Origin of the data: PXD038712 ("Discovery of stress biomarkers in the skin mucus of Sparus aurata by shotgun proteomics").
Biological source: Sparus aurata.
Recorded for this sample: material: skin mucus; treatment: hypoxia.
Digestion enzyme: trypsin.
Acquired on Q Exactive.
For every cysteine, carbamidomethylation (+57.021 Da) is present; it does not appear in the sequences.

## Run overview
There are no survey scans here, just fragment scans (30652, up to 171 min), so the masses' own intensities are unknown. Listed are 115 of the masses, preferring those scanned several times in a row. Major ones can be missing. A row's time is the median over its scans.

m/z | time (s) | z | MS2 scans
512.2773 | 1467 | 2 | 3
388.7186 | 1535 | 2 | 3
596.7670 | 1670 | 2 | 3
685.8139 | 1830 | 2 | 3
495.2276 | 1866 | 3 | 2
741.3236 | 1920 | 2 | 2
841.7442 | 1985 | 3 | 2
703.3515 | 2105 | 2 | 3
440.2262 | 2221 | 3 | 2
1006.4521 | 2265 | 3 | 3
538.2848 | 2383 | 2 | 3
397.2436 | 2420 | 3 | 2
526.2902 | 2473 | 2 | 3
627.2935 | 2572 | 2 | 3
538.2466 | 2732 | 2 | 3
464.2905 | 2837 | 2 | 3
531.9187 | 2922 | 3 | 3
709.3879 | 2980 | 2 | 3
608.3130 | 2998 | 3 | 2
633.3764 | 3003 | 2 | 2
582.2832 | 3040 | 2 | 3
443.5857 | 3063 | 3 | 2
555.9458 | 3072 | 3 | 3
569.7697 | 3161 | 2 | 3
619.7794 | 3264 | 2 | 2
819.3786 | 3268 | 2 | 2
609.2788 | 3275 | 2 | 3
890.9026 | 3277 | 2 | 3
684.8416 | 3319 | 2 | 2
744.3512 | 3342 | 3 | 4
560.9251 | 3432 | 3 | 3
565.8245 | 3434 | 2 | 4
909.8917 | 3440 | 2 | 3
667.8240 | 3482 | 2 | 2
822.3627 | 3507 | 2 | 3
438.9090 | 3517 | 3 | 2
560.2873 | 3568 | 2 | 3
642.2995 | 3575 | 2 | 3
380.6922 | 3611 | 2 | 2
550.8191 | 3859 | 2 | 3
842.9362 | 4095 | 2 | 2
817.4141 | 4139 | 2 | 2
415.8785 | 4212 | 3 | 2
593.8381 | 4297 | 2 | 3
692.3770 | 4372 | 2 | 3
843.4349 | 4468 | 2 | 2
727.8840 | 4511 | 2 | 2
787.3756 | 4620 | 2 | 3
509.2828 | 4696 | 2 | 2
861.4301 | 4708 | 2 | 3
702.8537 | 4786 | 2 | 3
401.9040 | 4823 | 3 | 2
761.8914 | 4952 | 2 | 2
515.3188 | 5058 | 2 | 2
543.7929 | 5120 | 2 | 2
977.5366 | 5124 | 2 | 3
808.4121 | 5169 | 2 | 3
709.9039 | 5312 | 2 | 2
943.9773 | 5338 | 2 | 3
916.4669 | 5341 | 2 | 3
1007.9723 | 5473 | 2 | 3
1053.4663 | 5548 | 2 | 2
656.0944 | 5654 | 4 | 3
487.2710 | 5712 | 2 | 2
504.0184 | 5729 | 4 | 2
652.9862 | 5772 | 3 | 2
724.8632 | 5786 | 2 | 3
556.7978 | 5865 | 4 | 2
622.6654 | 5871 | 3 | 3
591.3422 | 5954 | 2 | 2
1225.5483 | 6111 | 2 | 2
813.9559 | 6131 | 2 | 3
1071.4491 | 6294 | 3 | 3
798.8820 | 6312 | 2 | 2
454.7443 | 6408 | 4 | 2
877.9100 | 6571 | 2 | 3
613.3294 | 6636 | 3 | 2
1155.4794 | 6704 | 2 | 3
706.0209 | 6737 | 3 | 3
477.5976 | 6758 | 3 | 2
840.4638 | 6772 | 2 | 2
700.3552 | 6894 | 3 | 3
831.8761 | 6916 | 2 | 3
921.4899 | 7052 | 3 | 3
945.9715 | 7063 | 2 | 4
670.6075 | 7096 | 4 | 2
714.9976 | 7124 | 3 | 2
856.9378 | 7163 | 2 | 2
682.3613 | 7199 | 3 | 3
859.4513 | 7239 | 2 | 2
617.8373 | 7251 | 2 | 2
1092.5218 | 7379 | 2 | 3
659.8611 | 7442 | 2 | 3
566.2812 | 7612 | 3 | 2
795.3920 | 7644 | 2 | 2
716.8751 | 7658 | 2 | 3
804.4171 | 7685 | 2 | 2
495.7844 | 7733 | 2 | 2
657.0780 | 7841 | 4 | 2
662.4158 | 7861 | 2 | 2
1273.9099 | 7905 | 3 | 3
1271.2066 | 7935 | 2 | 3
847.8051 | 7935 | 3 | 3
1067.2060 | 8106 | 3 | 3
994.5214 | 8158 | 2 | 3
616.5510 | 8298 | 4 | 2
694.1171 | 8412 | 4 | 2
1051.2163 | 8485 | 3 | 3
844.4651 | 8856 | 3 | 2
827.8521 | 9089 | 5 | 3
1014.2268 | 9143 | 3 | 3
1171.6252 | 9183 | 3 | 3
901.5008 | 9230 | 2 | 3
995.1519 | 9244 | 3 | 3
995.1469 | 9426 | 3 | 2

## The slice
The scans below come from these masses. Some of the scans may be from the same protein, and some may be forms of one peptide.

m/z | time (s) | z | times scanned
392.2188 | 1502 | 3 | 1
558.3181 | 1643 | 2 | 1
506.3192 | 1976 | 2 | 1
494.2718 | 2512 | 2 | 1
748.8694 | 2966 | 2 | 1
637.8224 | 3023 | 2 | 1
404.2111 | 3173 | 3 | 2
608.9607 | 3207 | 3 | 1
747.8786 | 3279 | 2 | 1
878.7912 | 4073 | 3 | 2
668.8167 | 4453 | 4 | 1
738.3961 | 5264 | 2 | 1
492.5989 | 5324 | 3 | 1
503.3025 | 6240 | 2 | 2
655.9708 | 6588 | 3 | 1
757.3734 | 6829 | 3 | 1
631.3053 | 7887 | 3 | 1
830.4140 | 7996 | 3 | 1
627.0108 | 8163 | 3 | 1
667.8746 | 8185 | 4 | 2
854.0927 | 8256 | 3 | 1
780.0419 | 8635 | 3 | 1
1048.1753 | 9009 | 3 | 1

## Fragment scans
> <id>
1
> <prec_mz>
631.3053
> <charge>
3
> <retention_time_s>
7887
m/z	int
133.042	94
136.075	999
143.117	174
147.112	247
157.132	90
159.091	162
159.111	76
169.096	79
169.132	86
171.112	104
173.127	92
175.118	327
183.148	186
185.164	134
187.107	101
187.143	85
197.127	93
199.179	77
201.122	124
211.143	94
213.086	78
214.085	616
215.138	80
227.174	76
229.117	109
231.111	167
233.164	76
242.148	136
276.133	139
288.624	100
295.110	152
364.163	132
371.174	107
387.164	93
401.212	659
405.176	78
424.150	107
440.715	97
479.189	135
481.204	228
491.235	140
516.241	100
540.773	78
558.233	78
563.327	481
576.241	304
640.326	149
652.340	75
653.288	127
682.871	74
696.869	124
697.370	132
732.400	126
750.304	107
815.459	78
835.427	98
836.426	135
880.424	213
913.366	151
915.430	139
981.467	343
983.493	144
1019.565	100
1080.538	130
Plausible peptides:
- FM(+15.99)EFQLVTGGLHDPER | 0.99
Peak identities:
175.118: y1
231.111: b2-CH4SO
295.110: b2
387.164: EFQ-H2O internal
401.212: y3
405.176: EFQ internal
424.150: b3
440.715: y8++
479.189: HDPE internal
491.235: y9++
516.241: y4
540.773: y10++
652.340: y12-H2O++
880.424: y8
981.467: y9
1080.538: y10

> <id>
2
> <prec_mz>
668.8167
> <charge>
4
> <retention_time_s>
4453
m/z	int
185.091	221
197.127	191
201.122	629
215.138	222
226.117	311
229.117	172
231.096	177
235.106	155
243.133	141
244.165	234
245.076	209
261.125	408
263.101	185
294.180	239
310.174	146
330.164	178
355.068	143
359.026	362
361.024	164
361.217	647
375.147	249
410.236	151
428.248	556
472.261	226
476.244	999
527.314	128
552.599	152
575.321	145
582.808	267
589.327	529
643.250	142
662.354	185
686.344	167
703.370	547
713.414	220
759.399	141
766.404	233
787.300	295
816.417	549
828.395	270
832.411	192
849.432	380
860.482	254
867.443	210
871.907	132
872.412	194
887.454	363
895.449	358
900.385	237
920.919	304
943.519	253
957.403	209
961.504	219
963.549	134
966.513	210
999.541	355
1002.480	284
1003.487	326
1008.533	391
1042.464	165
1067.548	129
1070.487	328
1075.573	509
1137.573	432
Plausible peptides:
- TEMHSSNLGLKPATEEDENLDSVR | 0.90
Peak identities:
231.096: b2
361.217: y3
476.244: y4
589.327: y5
643.250: PATEED internal
686.344: y6-NH3
703.370: y6
787.300: b7
832.411: y7
900.385: b8
920.919: b17++
957.403: b9
1042.464: b19++
1070.487: b10

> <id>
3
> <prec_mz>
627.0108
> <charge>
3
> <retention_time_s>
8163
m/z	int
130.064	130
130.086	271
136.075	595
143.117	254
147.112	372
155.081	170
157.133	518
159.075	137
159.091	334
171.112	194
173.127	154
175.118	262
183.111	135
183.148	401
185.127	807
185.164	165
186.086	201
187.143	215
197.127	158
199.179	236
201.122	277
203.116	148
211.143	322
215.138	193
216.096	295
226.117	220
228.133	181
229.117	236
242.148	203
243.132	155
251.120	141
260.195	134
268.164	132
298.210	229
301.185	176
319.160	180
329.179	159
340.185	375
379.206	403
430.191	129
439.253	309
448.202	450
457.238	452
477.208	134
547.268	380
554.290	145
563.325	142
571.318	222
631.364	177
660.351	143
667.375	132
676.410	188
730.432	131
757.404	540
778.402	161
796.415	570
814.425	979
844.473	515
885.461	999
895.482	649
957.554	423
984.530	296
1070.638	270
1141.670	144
Plausible peptides:
- IPGVENQFNLTLSYKR | 0.35
- another sequence or form | 0.65
Peak identities:
136.075: Y immonium
175.118: y1
183.148: a2
211.143: b2
268.164: b3
571.318: y9++

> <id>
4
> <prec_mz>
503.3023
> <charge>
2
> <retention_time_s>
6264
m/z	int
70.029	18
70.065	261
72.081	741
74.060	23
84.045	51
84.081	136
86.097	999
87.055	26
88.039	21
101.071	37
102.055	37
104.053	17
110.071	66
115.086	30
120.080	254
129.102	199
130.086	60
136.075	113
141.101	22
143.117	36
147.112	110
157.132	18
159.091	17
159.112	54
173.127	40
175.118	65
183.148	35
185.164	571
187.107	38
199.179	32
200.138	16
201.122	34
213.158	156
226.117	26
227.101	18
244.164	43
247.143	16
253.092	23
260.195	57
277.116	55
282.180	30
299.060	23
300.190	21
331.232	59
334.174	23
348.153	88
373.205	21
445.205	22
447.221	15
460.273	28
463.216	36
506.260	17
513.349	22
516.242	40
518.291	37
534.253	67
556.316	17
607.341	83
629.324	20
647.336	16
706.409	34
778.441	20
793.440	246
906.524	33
Plausible peptides:
- VLSVFEAIK | 0.99
Peak identities:
72.081: V immonium
84.045: E-H2O immonium
84.081: K-NH3 immonium
86.097: L/I immonium
102.055: E immonium
120.080: F immonium
129.102: y1-H2O
130.086: y1-NH3
147.112: y1
159.112: SV-CO internal
173.127: LS-CO internal
185.164: a2
187.107: SV internal
201.122: LS internal
213.158: b2
247.143: VF internal
260.195: y2
277.116: FE internal
282.180: b3-H2O
300.190: b3
331.232: y3
334.174: SVF internal
348.153: FEA internal
447.221: VFEA internal
460.273: y4
463.216: SVFE internal
607.341: y5
706.409: y6
793.440: y7
906.524: y8

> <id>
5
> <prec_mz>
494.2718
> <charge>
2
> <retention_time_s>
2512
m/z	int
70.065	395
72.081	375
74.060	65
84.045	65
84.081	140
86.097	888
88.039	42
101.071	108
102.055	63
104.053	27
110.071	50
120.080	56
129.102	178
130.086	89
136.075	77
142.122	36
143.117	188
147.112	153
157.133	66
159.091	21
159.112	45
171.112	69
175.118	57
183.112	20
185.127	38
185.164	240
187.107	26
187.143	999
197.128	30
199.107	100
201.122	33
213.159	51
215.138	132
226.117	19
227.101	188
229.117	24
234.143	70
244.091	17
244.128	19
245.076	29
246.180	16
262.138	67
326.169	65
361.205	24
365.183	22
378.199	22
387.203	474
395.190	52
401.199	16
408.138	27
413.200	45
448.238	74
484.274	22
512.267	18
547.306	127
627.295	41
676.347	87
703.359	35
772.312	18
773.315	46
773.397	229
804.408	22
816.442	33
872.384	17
Plausible peptides:
- TIPEVSVDK | 0.99
Peak identities:
70.065: P immonium
72.081: V immonium
74.060: a1
84.045: E-H2O immonium
84.081: K-NH3 immonium
86.097: L/I immonium
88.039: D immonium
102.055: E immonium
129.102: y1-H2O
130.086: y1-NH3
147.112: y1
159.112: VS-CO internal
187.107: VS internal
187.143: a2
197.128: b2-H2O
199.107: PE-CO internal
201.122: EV-CO internal
215.138: b2
227.101: PE internal
229.117: EV internal
244.128: y2-H2O
262.138: y2
326.169: PEV internal
361.205: y3
378.199: y7-H2O++
387.203: y7++
401.199: VSVD internal
413.200: PEVS internal
448.238: y4
512.267: PEVSV internal
547.306: y5
627.295: PEVSVD internal
676.347: y6
773.397: y7

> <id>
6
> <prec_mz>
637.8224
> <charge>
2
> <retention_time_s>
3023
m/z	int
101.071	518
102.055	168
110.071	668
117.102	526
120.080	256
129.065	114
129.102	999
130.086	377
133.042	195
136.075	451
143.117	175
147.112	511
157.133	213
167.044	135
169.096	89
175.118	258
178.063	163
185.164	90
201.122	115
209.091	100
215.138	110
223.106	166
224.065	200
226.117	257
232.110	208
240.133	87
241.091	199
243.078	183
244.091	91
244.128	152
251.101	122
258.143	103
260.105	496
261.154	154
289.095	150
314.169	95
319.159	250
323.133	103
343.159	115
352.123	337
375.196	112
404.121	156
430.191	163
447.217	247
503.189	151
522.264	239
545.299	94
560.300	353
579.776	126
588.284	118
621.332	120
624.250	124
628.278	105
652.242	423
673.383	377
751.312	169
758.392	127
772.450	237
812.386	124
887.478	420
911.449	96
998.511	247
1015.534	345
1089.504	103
Plausible peptides:
- VCQDVLLQGDK | 0.99
Peak identities:
101.071: Q immonium
129.102: y1-H2O
130.086: y1-NH3
133.042: C(cam) immonium
147.112: y1
232.110: a2
244.128: y2-H2O
260.105: b2
319.159: y3
343.159: QDV internal
404.121: CQD internal
430.191: y4-NH3
447.217: y4
503.189: b4
560.300: y5
579.776: y10-NH3++
588.284: y10++
673.383: y6
772.450: y7
887.478: y8
998.511: y9-NH3
1015.534: y9

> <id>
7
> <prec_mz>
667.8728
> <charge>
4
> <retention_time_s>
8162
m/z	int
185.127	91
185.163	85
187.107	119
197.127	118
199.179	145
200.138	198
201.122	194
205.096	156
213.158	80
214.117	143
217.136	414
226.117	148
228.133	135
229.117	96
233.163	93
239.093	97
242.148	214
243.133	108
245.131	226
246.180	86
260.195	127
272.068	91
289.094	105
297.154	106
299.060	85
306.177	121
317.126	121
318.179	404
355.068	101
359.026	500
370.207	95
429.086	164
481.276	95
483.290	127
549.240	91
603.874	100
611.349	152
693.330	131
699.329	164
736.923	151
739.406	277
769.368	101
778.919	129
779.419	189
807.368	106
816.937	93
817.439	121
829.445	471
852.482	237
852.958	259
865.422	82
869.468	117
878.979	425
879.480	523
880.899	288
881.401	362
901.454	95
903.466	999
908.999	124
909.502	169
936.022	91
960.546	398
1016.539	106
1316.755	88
Plausible peptides:
- KPVSAQQLLACGVLDKPTFNQLIK | 0.90
Peak identities:
242.148: b5++
260.195: y2
306.177: b6++
370.207: b7++
483.290: b5
611.349: b6
736.923: y13++
739.406: b7
816.937: y14++
817.439: y14++ M+1
852.482: b8
908.999: y16++
909.502: y16++ M+1
960.546: y8
1316.755: y11

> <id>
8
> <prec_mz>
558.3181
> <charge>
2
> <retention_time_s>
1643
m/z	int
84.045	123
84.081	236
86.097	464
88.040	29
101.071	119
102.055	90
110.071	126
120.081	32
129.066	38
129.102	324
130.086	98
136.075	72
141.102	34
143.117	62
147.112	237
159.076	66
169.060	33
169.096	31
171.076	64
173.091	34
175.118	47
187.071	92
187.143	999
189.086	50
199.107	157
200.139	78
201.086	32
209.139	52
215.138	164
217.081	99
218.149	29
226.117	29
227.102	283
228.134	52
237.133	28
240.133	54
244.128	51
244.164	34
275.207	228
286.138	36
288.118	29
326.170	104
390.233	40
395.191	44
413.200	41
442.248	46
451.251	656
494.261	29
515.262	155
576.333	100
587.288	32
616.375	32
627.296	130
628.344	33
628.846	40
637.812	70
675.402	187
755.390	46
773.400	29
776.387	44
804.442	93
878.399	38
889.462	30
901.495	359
Against scan 5, this peptide measures about 128.09 Da heavier. The peaks in common include scan 5's b2 and y1. Moved by the same mass: scan 5's y2 to 390.233 (y3 here), y4 to 576.333 (y5 here), y5 to 675.402 (y6 here), y6 to 804.442 (y7 here), y7 to 901.495 (y8 here).
Plausible peptides:
- TIPEVSVDKK | 0.99
Peak identities:
84.045: E-H2O immonium
84.081: K-NH3 immonium
86.097: L/I immonium
88.040: D immonium
102.055: E immonium
129.102: y1-H2O
130.086: y1-NH3
147.112: y1
187.143: a2
199.107: PE-CO internal
215.138: b2
227.102: PE internal
244.128: DK internal
275.207: y2
326.170: PEV internal
390.233: y3
413.200: PEVS internal
442.248: y8-H2O++
451.251: y8++
576.333: y5
627.296: PEVSVD internal
675.402: y6
804.442: y7
901.495: y8

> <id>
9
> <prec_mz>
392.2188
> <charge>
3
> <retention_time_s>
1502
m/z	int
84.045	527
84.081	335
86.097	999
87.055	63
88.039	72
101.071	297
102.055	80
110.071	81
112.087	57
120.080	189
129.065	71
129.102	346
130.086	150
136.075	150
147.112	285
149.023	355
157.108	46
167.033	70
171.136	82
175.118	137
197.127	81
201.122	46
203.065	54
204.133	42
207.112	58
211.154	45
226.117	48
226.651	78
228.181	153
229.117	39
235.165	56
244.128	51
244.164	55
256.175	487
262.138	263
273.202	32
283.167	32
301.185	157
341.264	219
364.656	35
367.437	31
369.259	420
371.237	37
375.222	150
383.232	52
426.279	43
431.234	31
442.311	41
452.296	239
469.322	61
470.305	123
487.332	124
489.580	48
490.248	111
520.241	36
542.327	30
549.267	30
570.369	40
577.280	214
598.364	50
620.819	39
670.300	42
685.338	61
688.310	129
Plausible peptides:
- RVITQSDLDK | 0.99
Peak identities:
84.045: Q-NH3 immonium
84.081: K-NH3 immonium
86.097: L/I immonium
88.039: D immonium
101.071: Q immonium
112.087: R-NH3 immonium
120.080: b2-NH3++
129.102: y1-H2O
130.086: y1-NH3
147.112: y1
201.122: DL-CO internal
203.065: SD internal
226.651: b4-H2O++
228.181: a2
229.117: DL internal
244.128: y2-H2O
256.175: b2
262.138: y2
341.264: a3
369.259: b3
375.222: y3
442.311: a4
452.296: b4-H2O
470.305: b4
490.248: y4
570.369: a5
577.280: y5
598.364: b5
688.310: y6-NH3

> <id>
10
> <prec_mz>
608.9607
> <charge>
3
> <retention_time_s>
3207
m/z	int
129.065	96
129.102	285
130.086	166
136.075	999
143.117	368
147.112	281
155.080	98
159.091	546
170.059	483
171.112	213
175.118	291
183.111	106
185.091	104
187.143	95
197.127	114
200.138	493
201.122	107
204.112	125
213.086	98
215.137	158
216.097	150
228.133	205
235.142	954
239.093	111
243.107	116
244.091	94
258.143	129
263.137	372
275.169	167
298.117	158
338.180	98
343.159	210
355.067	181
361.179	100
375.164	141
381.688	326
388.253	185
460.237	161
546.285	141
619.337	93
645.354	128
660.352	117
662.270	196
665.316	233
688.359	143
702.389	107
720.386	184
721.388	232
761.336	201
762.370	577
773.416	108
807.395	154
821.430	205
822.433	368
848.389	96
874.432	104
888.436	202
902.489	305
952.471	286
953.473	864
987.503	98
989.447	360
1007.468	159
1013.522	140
Plausible peptides:
- GISSPYNVSSAPGSTTGSR | 0.90
Peak identities:
136.075: Y immonium
143.117: a2
171.112: b2
175.118: y1
258.143: b3
343.159: SSAP internal
375.164: PYN internal
381.688: y8++
665.316: y7
762.370: y8
1007.468: y11
Likely also present: YVMTTTTLER/2 at m/z 607.81, with b2 263.137, y5 619.337, y6 720.386, y7 821.430, y8 952.471

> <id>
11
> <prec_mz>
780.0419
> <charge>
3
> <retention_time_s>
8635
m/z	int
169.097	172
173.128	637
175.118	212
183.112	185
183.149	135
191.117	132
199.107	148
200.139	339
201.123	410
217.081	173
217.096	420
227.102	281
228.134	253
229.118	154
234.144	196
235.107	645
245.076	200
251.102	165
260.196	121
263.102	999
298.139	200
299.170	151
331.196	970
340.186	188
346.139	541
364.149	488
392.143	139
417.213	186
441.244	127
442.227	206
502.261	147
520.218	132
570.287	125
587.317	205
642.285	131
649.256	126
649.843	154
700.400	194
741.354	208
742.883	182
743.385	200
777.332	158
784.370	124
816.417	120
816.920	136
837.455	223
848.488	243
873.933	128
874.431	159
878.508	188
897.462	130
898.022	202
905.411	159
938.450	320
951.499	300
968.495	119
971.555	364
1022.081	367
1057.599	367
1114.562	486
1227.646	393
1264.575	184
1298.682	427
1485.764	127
Plausible peptides:
- FDTVEDFWALYNHIQQPSK | 0.99
Peak identities:
173.128: TV-CO internal
183.112: TV-H2O internal
201.123: TV internal
217.081: DT internal
229.118: VE internal
234.144: y2
235.107: a2
245.076: ED internal
263.102: b2
331.196: y3
346.139: b3-H2O
364.149: b3
392.143: EDF internal
441.244: y4-H2O
442.227: y4-NH3
520.218: DFWA internal
570.287: y5-NH3
587.317: y5
649.843: y11++
700.400: y6
742.883: y12++
743.385: y12++ M+1
816.417: y13++
816.920: y13++ M+1
837.455: y7
873.933: y14++
874.431: y14++ M+1
938.450: y15++
951.499: y8
1114.562: y9
1227.646: y10
1298.682: y11

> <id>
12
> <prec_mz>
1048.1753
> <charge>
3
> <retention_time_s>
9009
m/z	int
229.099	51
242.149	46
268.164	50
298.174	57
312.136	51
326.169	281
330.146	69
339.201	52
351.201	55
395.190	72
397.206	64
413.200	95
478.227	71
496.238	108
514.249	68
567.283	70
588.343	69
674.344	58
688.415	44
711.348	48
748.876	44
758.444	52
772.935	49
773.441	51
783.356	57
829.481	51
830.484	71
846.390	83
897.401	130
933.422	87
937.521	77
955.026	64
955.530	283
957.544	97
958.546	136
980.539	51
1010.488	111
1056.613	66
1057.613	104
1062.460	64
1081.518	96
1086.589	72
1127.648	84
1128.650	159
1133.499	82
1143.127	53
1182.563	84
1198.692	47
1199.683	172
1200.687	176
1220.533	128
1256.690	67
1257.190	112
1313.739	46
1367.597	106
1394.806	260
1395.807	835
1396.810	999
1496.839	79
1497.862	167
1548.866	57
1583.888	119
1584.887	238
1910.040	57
Plausible peptides:
- LQNPGHALEAGWFLLQFSAESGDEELQR | 0.90
Peak identities:
242.149: b2
395.190: y6++
674.344: y5
711.348: b13++
846.390: y7
933.422: y8
1062.460: y9
1133.499: y10
1220.533: y11
1367.597: y12

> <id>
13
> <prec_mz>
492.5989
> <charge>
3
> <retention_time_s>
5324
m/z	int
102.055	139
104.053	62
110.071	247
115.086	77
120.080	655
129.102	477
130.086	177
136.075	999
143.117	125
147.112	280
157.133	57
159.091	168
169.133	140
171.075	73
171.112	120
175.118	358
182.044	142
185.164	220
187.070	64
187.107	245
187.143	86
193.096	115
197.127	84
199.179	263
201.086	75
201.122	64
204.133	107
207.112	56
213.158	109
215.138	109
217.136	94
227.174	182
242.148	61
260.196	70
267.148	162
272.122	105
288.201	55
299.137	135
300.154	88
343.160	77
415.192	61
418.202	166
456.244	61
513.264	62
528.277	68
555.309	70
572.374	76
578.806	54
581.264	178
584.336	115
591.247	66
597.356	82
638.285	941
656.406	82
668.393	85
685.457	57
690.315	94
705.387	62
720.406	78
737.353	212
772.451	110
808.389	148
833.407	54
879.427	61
Plausible peptides:
- LLVAEAAAVGYQDR | 0.99
Peak identities:
102.055: E immonium
136.075: Y immonium
175.118: y1
199.179: a2
227.174: b2
242.148: AAV internal
272.122: AEA internal
300.154: VAE internal
343.160: AEAA internal
418.202: y3
581.264: y4
597.356: b6
638.285: y5
668.393: b7
737.353: y6
808.389: y7
879.427: y8

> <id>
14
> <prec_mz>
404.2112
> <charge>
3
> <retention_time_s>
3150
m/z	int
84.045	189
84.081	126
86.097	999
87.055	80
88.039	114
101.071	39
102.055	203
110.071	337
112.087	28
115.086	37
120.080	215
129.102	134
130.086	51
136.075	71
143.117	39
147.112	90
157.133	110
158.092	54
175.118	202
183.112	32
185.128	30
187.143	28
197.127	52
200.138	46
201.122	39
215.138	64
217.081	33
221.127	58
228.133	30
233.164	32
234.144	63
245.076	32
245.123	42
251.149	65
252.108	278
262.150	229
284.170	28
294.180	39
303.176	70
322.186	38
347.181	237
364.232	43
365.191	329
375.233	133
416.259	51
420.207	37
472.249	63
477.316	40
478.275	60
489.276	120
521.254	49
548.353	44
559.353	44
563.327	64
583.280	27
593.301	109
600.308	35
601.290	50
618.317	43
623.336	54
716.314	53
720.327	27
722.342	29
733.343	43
Plausible peptides:
- HNLLDENLSR | 0.99
Peak identities:
84.045: E-H2O immonium
86.097: L/I immonium
87.055: N immonium
88.039: D immonium
102.055: E immonium
110.071: H immonium
112.087: R-NH3 immonium
158.092: y1-NH3
175.118: y1
183.112: LS-H2O internal
200.138: NL-CO internal
201.122: LS internal
217.081: DE-CO internal
228.133: NL internal
245.076: DE internal
245.123: y2-NH3
252.108: b2
262.150: y2
347.181: b3-H2O
365.191: b3
375.233: y3
472.249: y4-NH3
478.275: b4
489.276: y4
593.301: b5
600.308: y5-H2O
601.290: y5-NH3
618.317: y5
716.314: y6-NH3
722.342: b6
733.343: y6

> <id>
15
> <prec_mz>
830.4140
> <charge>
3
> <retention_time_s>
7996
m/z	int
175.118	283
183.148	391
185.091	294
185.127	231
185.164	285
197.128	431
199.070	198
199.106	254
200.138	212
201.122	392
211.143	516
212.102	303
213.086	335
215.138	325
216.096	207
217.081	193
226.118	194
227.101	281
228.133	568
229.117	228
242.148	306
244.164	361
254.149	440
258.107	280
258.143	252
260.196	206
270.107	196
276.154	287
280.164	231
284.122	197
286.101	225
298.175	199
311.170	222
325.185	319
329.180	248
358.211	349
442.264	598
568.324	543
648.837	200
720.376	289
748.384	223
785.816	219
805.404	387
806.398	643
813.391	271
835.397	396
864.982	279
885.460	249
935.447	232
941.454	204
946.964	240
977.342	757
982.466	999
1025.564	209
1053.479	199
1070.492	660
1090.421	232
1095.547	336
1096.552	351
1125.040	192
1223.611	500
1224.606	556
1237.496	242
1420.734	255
Plausible peptides:
- SPIETVGEQEPVGAIFDTETLEK | 0.99
Peak identities:
185.091: b2
228.133: VGA internal
242.148: GAI internal
254.149: PVG internal
258.143: y2-H2O
276.154: y2
280.164: b3-H2O
298.175: b3
325.185: PVGA internal
720.376: y6
813.391: b8
835.397: y7
941.454: b9
982.466: y8
1053.479: b10-NH3
1070.492: b10
1095.547: y9
1096.552: y9 M+1
1223.611: y11
1224.606: y11 M+1

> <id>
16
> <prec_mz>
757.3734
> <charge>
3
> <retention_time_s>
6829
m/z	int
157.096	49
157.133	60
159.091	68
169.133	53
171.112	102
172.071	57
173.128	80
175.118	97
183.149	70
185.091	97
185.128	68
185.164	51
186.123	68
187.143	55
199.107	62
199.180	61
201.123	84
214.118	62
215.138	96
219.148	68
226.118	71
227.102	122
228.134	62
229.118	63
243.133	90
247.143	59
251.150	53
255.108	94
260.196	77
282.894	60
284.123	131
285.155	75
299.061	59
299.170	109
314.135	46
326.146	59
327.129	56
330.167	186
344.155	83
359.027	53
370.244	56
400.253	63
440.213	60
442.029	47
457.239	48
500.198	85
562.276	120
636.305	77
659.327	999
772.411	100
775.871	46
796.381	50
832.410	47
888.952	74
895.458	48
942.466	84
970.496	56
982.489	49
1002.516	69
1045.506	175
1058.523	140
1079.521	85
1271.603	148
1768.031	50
Plausible peptides:
- NGTAILENVSPEGSELPGCLGR | 0.90
Peak identities:
157.096: SP-CO internal
157.133: AI-CO internal
171.112: LG internal
172.071: b2
175.118: y1
185.091: SP internal
185.128: AI internal
186.123: NV-CO internal
199.107: PE-CO internal
214.118: NV internal
215.138: LE-CO internal
227.102: PE internal
243.133: LE internal
255.108: b3-H2O
284.123: PEG internal
314.135: SPE internal
326.146: b4-H2O
327.129: b4-NH3
330.167: y6++
344.155: b4
440.213: b5-NH3
457.239: b5
500.198: PEGSE internal
562.276: y5
636.305: y12++
659.327: y6
772.411: y7
796.381: b8-NH3
895.458: b9-NH3
982.489: b10-NH3
1045.506: y10
1271.603: y12

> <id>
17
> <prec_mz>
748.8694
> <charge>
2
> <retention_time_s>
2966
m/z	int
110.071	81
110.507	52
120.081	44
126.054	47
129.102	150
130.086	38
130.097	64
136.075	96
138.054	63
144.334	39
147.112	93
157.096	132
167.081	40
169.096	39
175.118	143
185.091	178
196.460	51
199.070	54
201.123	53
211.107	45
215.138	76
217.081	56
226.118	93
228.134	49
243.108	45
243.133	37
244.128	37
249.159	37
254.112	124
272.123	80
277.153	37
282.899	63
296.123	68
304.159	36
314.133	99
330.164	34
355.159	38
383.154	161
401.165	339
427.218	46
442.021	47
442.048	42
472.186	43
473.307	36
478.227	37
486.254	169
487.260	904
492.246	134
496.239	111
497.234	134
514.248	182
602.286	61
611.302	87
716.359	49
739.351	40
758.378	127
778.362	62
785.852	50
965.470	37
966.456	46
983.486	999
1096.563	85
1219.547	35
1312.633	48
Plausible peptides:
- SPSELPQGVDPSQR | 0.99
Peak identities:
157.096: a2
167.081: b2-H2O
175.118: y1
185.091: b2
199.070: SE-H2O internal
215.138: EL-CO internal
217.081: SE internal
226.118: PQ internal
243.133: EL internal
244.128: a3
254.112: b3-H2O
272.123: b3
296.123: PSE-H2O internal
314.133: PSE internal
330.164: SEL internal
383.154: b4-H2O
401.165: b4
427.218: PSEL internal
486.254: a5
487.260: y4
492.246: y9++
496.239: b5-H2O
497.234: PQGVD internal
514.248: b5
602.286: y5
611.302: b6
758.378: y7
778.362: b8-H2O
965.470: y9-H2O
966.456: y9-NH3
983.486: y9
1096.563: y10
1312.633: y12

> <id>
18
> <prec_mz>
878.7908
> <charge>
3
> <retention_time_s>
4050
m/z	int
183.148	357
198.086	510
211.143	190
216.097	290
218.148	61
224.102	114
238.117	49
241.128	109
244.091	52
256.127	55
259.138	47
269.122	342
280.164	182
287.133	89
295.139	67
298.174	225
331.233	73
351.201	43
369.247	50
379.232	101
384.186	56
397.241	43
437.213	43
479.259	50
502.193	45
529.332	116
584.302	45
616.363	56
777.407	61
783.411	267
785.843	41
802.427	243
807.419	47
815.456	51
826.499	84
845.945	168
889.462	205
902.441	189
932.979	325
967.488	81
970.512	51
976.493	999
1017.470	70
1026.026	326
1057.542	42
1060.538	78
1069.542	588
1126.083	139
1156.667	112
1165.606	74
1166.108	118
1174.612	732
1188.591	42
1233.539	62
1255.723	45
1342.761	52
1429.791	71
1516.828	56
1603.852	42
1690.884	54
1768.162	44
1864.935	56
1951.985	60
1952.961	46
Plausible peptides:
- GASAPLSVSSSSSSSSVSSRPLSPTLAK | 0.99
Peak identities:
183.148: PL-CO internal
198.086: b3-H2O
211.143: PL internal
216.097: b3
218.148: y2
238.117: SAP-H2O internal
256.127: SAP internal
259.138: a4
269.122: b4-H2O
280.164: PLS-H2O internal
287.133: b4
298.174: PLS internal
331.233: y3
384.186: b5
397.241: PLSV internal
479.259: b6-H2O
529.332: y5
584.302: b7
616.363: y6
802.427: y16++
826.499: y8
845.945: y17++
889.462: y18++
932.979: y19++
967.488: y20-H2O++
976.493: y20++
1026.026: y21++
1060.538: y22-H2O++
1069.542: y22++
1126.083: y23++
1156.667: y11
1165.606: y24-H2O++
1166.108: y24-NH3++
1174.612: y24++
1255.723: y12
1342.761: y13
1429.791: y14
1516.828: y15
1603.852: y16
1690.884: y17
1864.935: y19
1951.985: y20

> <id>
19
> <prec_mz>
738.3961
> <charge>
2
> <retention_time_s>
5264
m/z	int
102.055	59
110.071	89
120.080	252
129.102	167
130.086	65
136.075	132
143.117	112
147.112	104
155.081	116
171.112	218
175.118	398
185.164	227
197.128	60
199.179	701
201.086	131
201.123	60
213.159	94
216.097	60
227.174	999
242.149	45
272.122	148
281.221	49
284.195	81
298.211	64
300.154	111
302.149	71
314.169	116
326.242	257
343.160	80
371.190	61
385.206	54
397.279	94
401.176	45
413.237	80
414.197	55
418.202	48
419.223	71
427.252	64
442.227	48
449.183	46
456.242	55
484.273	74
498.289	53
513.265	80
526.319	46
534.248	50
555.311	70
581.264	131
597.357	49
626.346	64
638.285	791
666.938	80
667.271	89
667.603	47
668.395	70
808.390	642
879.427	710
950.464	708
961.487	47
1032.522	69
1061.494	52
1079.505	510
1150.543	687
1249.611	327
The same neutral mass as scan 13, at another charge. Recurring here: that scan's b6, b7, y1, y3, y4, y5, y7 and y8.
Plausible peptides:
- LLVAEAAAVGYQDR | 0.99
Peak identities:
102.055: E immonium
136.075: Y immonium
143.117: VA-CO internal
171.112: VA internal
175.118: y1
185.164: LV-CO internal
199.179: a2
201.086: AE internal
213.159: LV internal
227.174: b2
242.149: AAV internal
272.122: AEA internal
284.195: LVA internal
300.154: VAE internal
326.242: b3
343.160: AEAA internal
371.190: VAEA internal
397.279: b4
401.176: y3-NH3
413.237: LVAE internal
418.202: y3
526.319: b5
581.264: y4
597.357: b6
638.285: y5
668.395: b7
808.390: y7
879.427: y8
950.464: y9
1061.494: y10-H2O
1079.505: y10
1150.543: y11
1249.611: y12

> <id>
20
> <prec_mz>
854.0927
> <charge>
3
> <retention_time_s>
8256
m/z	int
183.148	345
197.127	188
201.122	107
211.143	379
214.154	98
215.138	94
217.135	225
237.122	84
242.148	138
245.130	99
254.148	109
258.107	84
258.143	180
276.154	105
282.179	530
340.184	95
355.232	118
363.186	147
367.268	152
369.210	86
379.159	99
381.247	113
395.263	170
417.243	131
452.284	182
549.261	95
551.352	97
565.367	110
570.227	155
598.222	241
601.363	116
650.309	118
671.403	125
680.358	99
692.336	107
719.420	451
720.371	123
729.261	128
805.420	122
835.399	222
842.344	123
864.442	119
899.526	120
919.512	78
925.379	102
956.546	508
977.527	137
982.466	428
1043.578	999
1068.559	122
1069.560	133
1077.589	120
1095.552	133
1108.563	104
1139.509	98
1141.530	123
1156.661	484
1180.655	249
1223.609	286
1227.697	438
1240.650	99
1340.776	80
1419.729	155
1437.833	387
Against scan 15, the neutral mass is about 71.04 Da heavier. The peaks in common include that scan's y2, y6, y7, y8, y9 and y11. Moved by the same mass: scan 15's b3 to 369.210 (b4 here), b10 to 1141.530 (b11 here).
Plausible peptides:
- ASPIETVGEQEPVGAIFDTETLEK | 0.90
Peak identities:
258.143: y2-H2O
276.154: y2
369.210: b4
680.358: b7-H2O
720.371: y6
835.399: y7
982.466: y8
1095.552: y9
1141.530: b11
1223.609: y11
1419.729: y13

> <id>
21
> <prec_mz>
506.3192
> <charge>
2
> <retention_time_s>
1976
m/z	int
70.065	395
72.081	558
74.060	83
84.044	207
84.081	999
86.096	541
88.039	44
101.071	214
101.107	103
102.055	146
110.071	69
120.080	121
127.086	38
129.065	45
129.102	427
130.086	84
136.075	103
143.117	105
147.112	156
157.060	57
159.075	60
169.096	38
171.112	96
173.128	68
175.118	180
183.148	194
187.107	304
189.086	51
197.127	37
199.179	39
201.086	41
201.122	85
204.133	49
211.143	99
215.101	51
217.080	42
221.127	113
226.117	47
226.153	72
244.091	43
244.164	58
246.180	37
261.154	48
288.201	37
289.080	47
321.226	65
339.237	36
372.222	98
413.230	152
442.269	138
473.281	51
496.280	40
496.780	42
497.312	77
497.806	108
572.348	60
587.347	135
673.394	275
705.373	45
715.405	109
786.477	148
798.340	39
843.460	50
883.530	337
Plausible peptides:
- KPITVQGLR | 0.99
Peak identities:
70.065: P immonium
72.081: V immonium
74.060: T immonium
84.044: Q-NH3 immonium
84.081: K-NH3 immonium
86.096: L/I immonium
101.071: Q immonium
101.107: a1
175.118: y1
226.153: b2
288.201: y2
321.226: b3-H2O
339.237: b3
442.269: y8++
473.281: y4
497.312: prec-H2O++
497.806: prec-NH3++
572.348: y5
673.394: y6
786.477: y7
883.530: y8

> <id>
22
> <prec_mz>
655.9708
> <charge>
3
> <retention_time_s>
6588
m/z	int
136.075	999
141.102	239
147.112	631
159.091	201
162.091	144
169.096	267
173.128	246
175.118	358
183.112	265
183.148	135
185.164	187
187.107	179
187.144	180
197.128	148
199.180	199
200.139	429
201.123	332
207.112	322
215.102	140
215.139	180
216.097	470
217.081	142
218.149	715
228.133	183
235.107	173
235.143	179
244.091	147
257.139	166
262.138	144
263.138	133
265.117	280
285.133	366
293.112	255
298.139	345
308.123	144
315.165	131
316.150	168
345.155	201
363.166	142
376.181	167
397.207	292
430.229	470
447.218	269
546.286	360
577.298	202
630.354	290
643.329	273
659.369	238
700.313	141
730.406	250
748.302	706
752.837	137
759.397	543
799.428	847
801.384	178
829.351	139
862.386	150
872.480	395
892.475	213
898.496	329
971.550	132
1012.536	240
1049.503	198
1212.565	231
Plausible peptides:
- FSQVYEYTFSHFPDAK | 0.99
Peak identities:
136.075: Y immonium
147.112: y1
200.139: y2-H2O
201.123: y2-NH3
207.112: a2
218.149: y2
235.107: b2
315.165: y3-H2O
316.150: y3-NH3
345.155: b3-H2O
363.166: b3
430.229: y4
577.298: y5
752.837: y12++
801.384: y7
1049.503: y9
1212.565: y10

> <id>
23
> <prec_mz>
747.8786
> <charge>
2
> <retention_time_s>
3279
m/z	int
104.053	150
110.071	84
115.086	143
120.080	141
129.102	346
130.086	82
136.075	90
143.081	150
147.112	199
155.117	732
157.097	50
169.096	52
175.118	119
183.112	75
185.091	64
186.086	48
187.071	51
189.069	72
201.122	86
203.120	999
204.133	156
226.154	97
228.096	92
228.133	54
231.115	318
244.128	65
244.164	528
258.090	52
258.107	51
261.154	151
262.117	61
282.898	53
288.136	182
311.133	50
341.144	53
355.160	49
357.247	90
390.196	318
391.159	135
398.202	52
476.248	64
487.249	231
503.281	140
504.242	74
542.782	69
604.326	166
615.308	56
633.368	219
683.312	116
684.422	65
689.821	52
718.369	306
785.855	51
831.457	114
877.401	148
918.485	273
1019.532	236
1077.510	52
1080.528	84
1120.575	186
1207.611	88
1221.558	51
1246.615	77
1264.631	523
Plausible peptides:
- VMGSTTSINTLGEGK | 0.99
Peak identities:
104.053: M immonium
129.102: y1-H2O
130.086: y1-NH3
147.112: y1
183.112: SI-H2O internal
187.071: GE internal
189.069: MG internal
201.122: SI internal
203.120: a2
204.133: y2
228.133: IN internal
231.115: b2
288.136: b3
390.196: y4
503.281: y5
604.326: y6
689.821: y14-NH3++
718.369: y7
831.457: y8
918.485: y9
1019.532: y10
1120.575: y11
1207.611: y12
1246.615: y13-H2O
1264.631: y13

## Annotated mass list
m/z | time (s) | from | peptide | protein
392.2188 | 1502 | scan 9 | RVITQSDLDK | Desmoplakin b (A0A671W225)
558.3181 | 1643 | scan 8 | TIPEVSVDKK | Desmoplakin b (A0A671W225)
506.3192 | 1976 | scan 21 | KPITVQGLR | Desmoplakin b (A0A671W225)
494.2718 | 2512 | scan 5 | TIPEVSVDK | Desmoplakin b (A0A671W225)
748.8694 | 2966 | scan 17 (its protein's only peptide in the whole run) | SPSELPQGVDPSQR | VILL (rests on one peptide)
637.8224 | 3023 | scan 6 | VCQDVLLQGDK | niban1a
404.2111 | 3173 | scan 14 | HNLLDENLSR | Desmoplakin b (A0A671W225)
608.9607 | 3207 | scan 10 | GISSPYNVSSAPGSTTGSR | Desmoplakin b (A0A671W225)
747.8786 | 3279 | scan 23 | VMGSTTSINTLGEGK | fam83hb
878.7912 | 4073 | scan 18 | GASAPLSVSSSSSSSSVSSRPLSPTLAK | Desmoplakin b (A0A671W225)
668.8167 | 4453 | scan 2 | TEMHSSNLGLKPATEEDENLDSVR | fam83hb
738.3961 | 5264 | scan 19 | LLVAEAAAVGYQDR | Desmoplakin b (A0A671W225)
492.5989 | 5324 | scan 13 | LLVAEAAAVGYQDR | Desmoplakin b (A0A671W225)
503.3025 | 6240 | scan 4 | VLSVFEAIK | Desmoplakin b (A0A671W225)
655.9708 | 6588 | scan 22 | FSQVYEYTFSHFPDAK | RENBP
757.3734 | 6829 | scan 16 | NGTAILENVSPEGSELPGCLGR | RENBP
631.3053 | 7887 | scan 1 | FM(+15.99)EFQLVTGGLHDPER | Desmoplakin b (A0A671W225)
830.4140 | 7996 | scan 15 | SPIETVGEQEPVGAIFDTETLEK | Desmoplakin b (A0A671W225)
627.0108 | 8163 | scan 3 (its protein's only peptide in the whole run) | IPGVENQFNLTLSYKR (only a guess) | Fucosyltransferase (A0A671TGT8), if the peptide is right (rests on one peptide)
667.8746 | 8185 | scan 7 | KPVSAQQLLACGVLDKPTFNQLIK | Desmoplakin b (A0A671W225)
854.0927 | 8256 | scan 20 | ASPIETVGEQEPVGAIFDTETLEK | Desmoplakin b (A0A671W225)
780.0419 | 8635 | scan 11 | FDTVEDFWALYNHIQQPSK | eif4e1c
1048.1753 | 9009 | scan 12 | LQNPGHALEAGWFLLQFSAESGDEELQR | RENBP

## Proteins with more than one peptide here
- Scans 1, 4, 5, 7, 8, 9, 10, 13, 14, 15, 18, 19, 20 and 21: 13 peptides of Desmoplakin b (LOC115591463, A0A671W225). These scans cover residues 3034-3047, 3052-3060, 3099-3108, 3650-3673, 3677-3686, 3880-3888, 4210-4219, 4346-4373, 4411-4434, 4530-4545 and 4616-4634 of its 4676 residues.
- Scans 2 and 23: 2 peptides of Family with sequence similarity 83 member Hb (fam83hb, A0A671UF93). These scans cover residues 720-743 and 1007-1021 of its 1202 residues.
- Scans 12, 16 and 22: 3 peptides of N-acylglucosamine 2-epimerase (RENBP, A0A671Y073). These scans cover residues 245-294 and 363-378 of its 467 residues.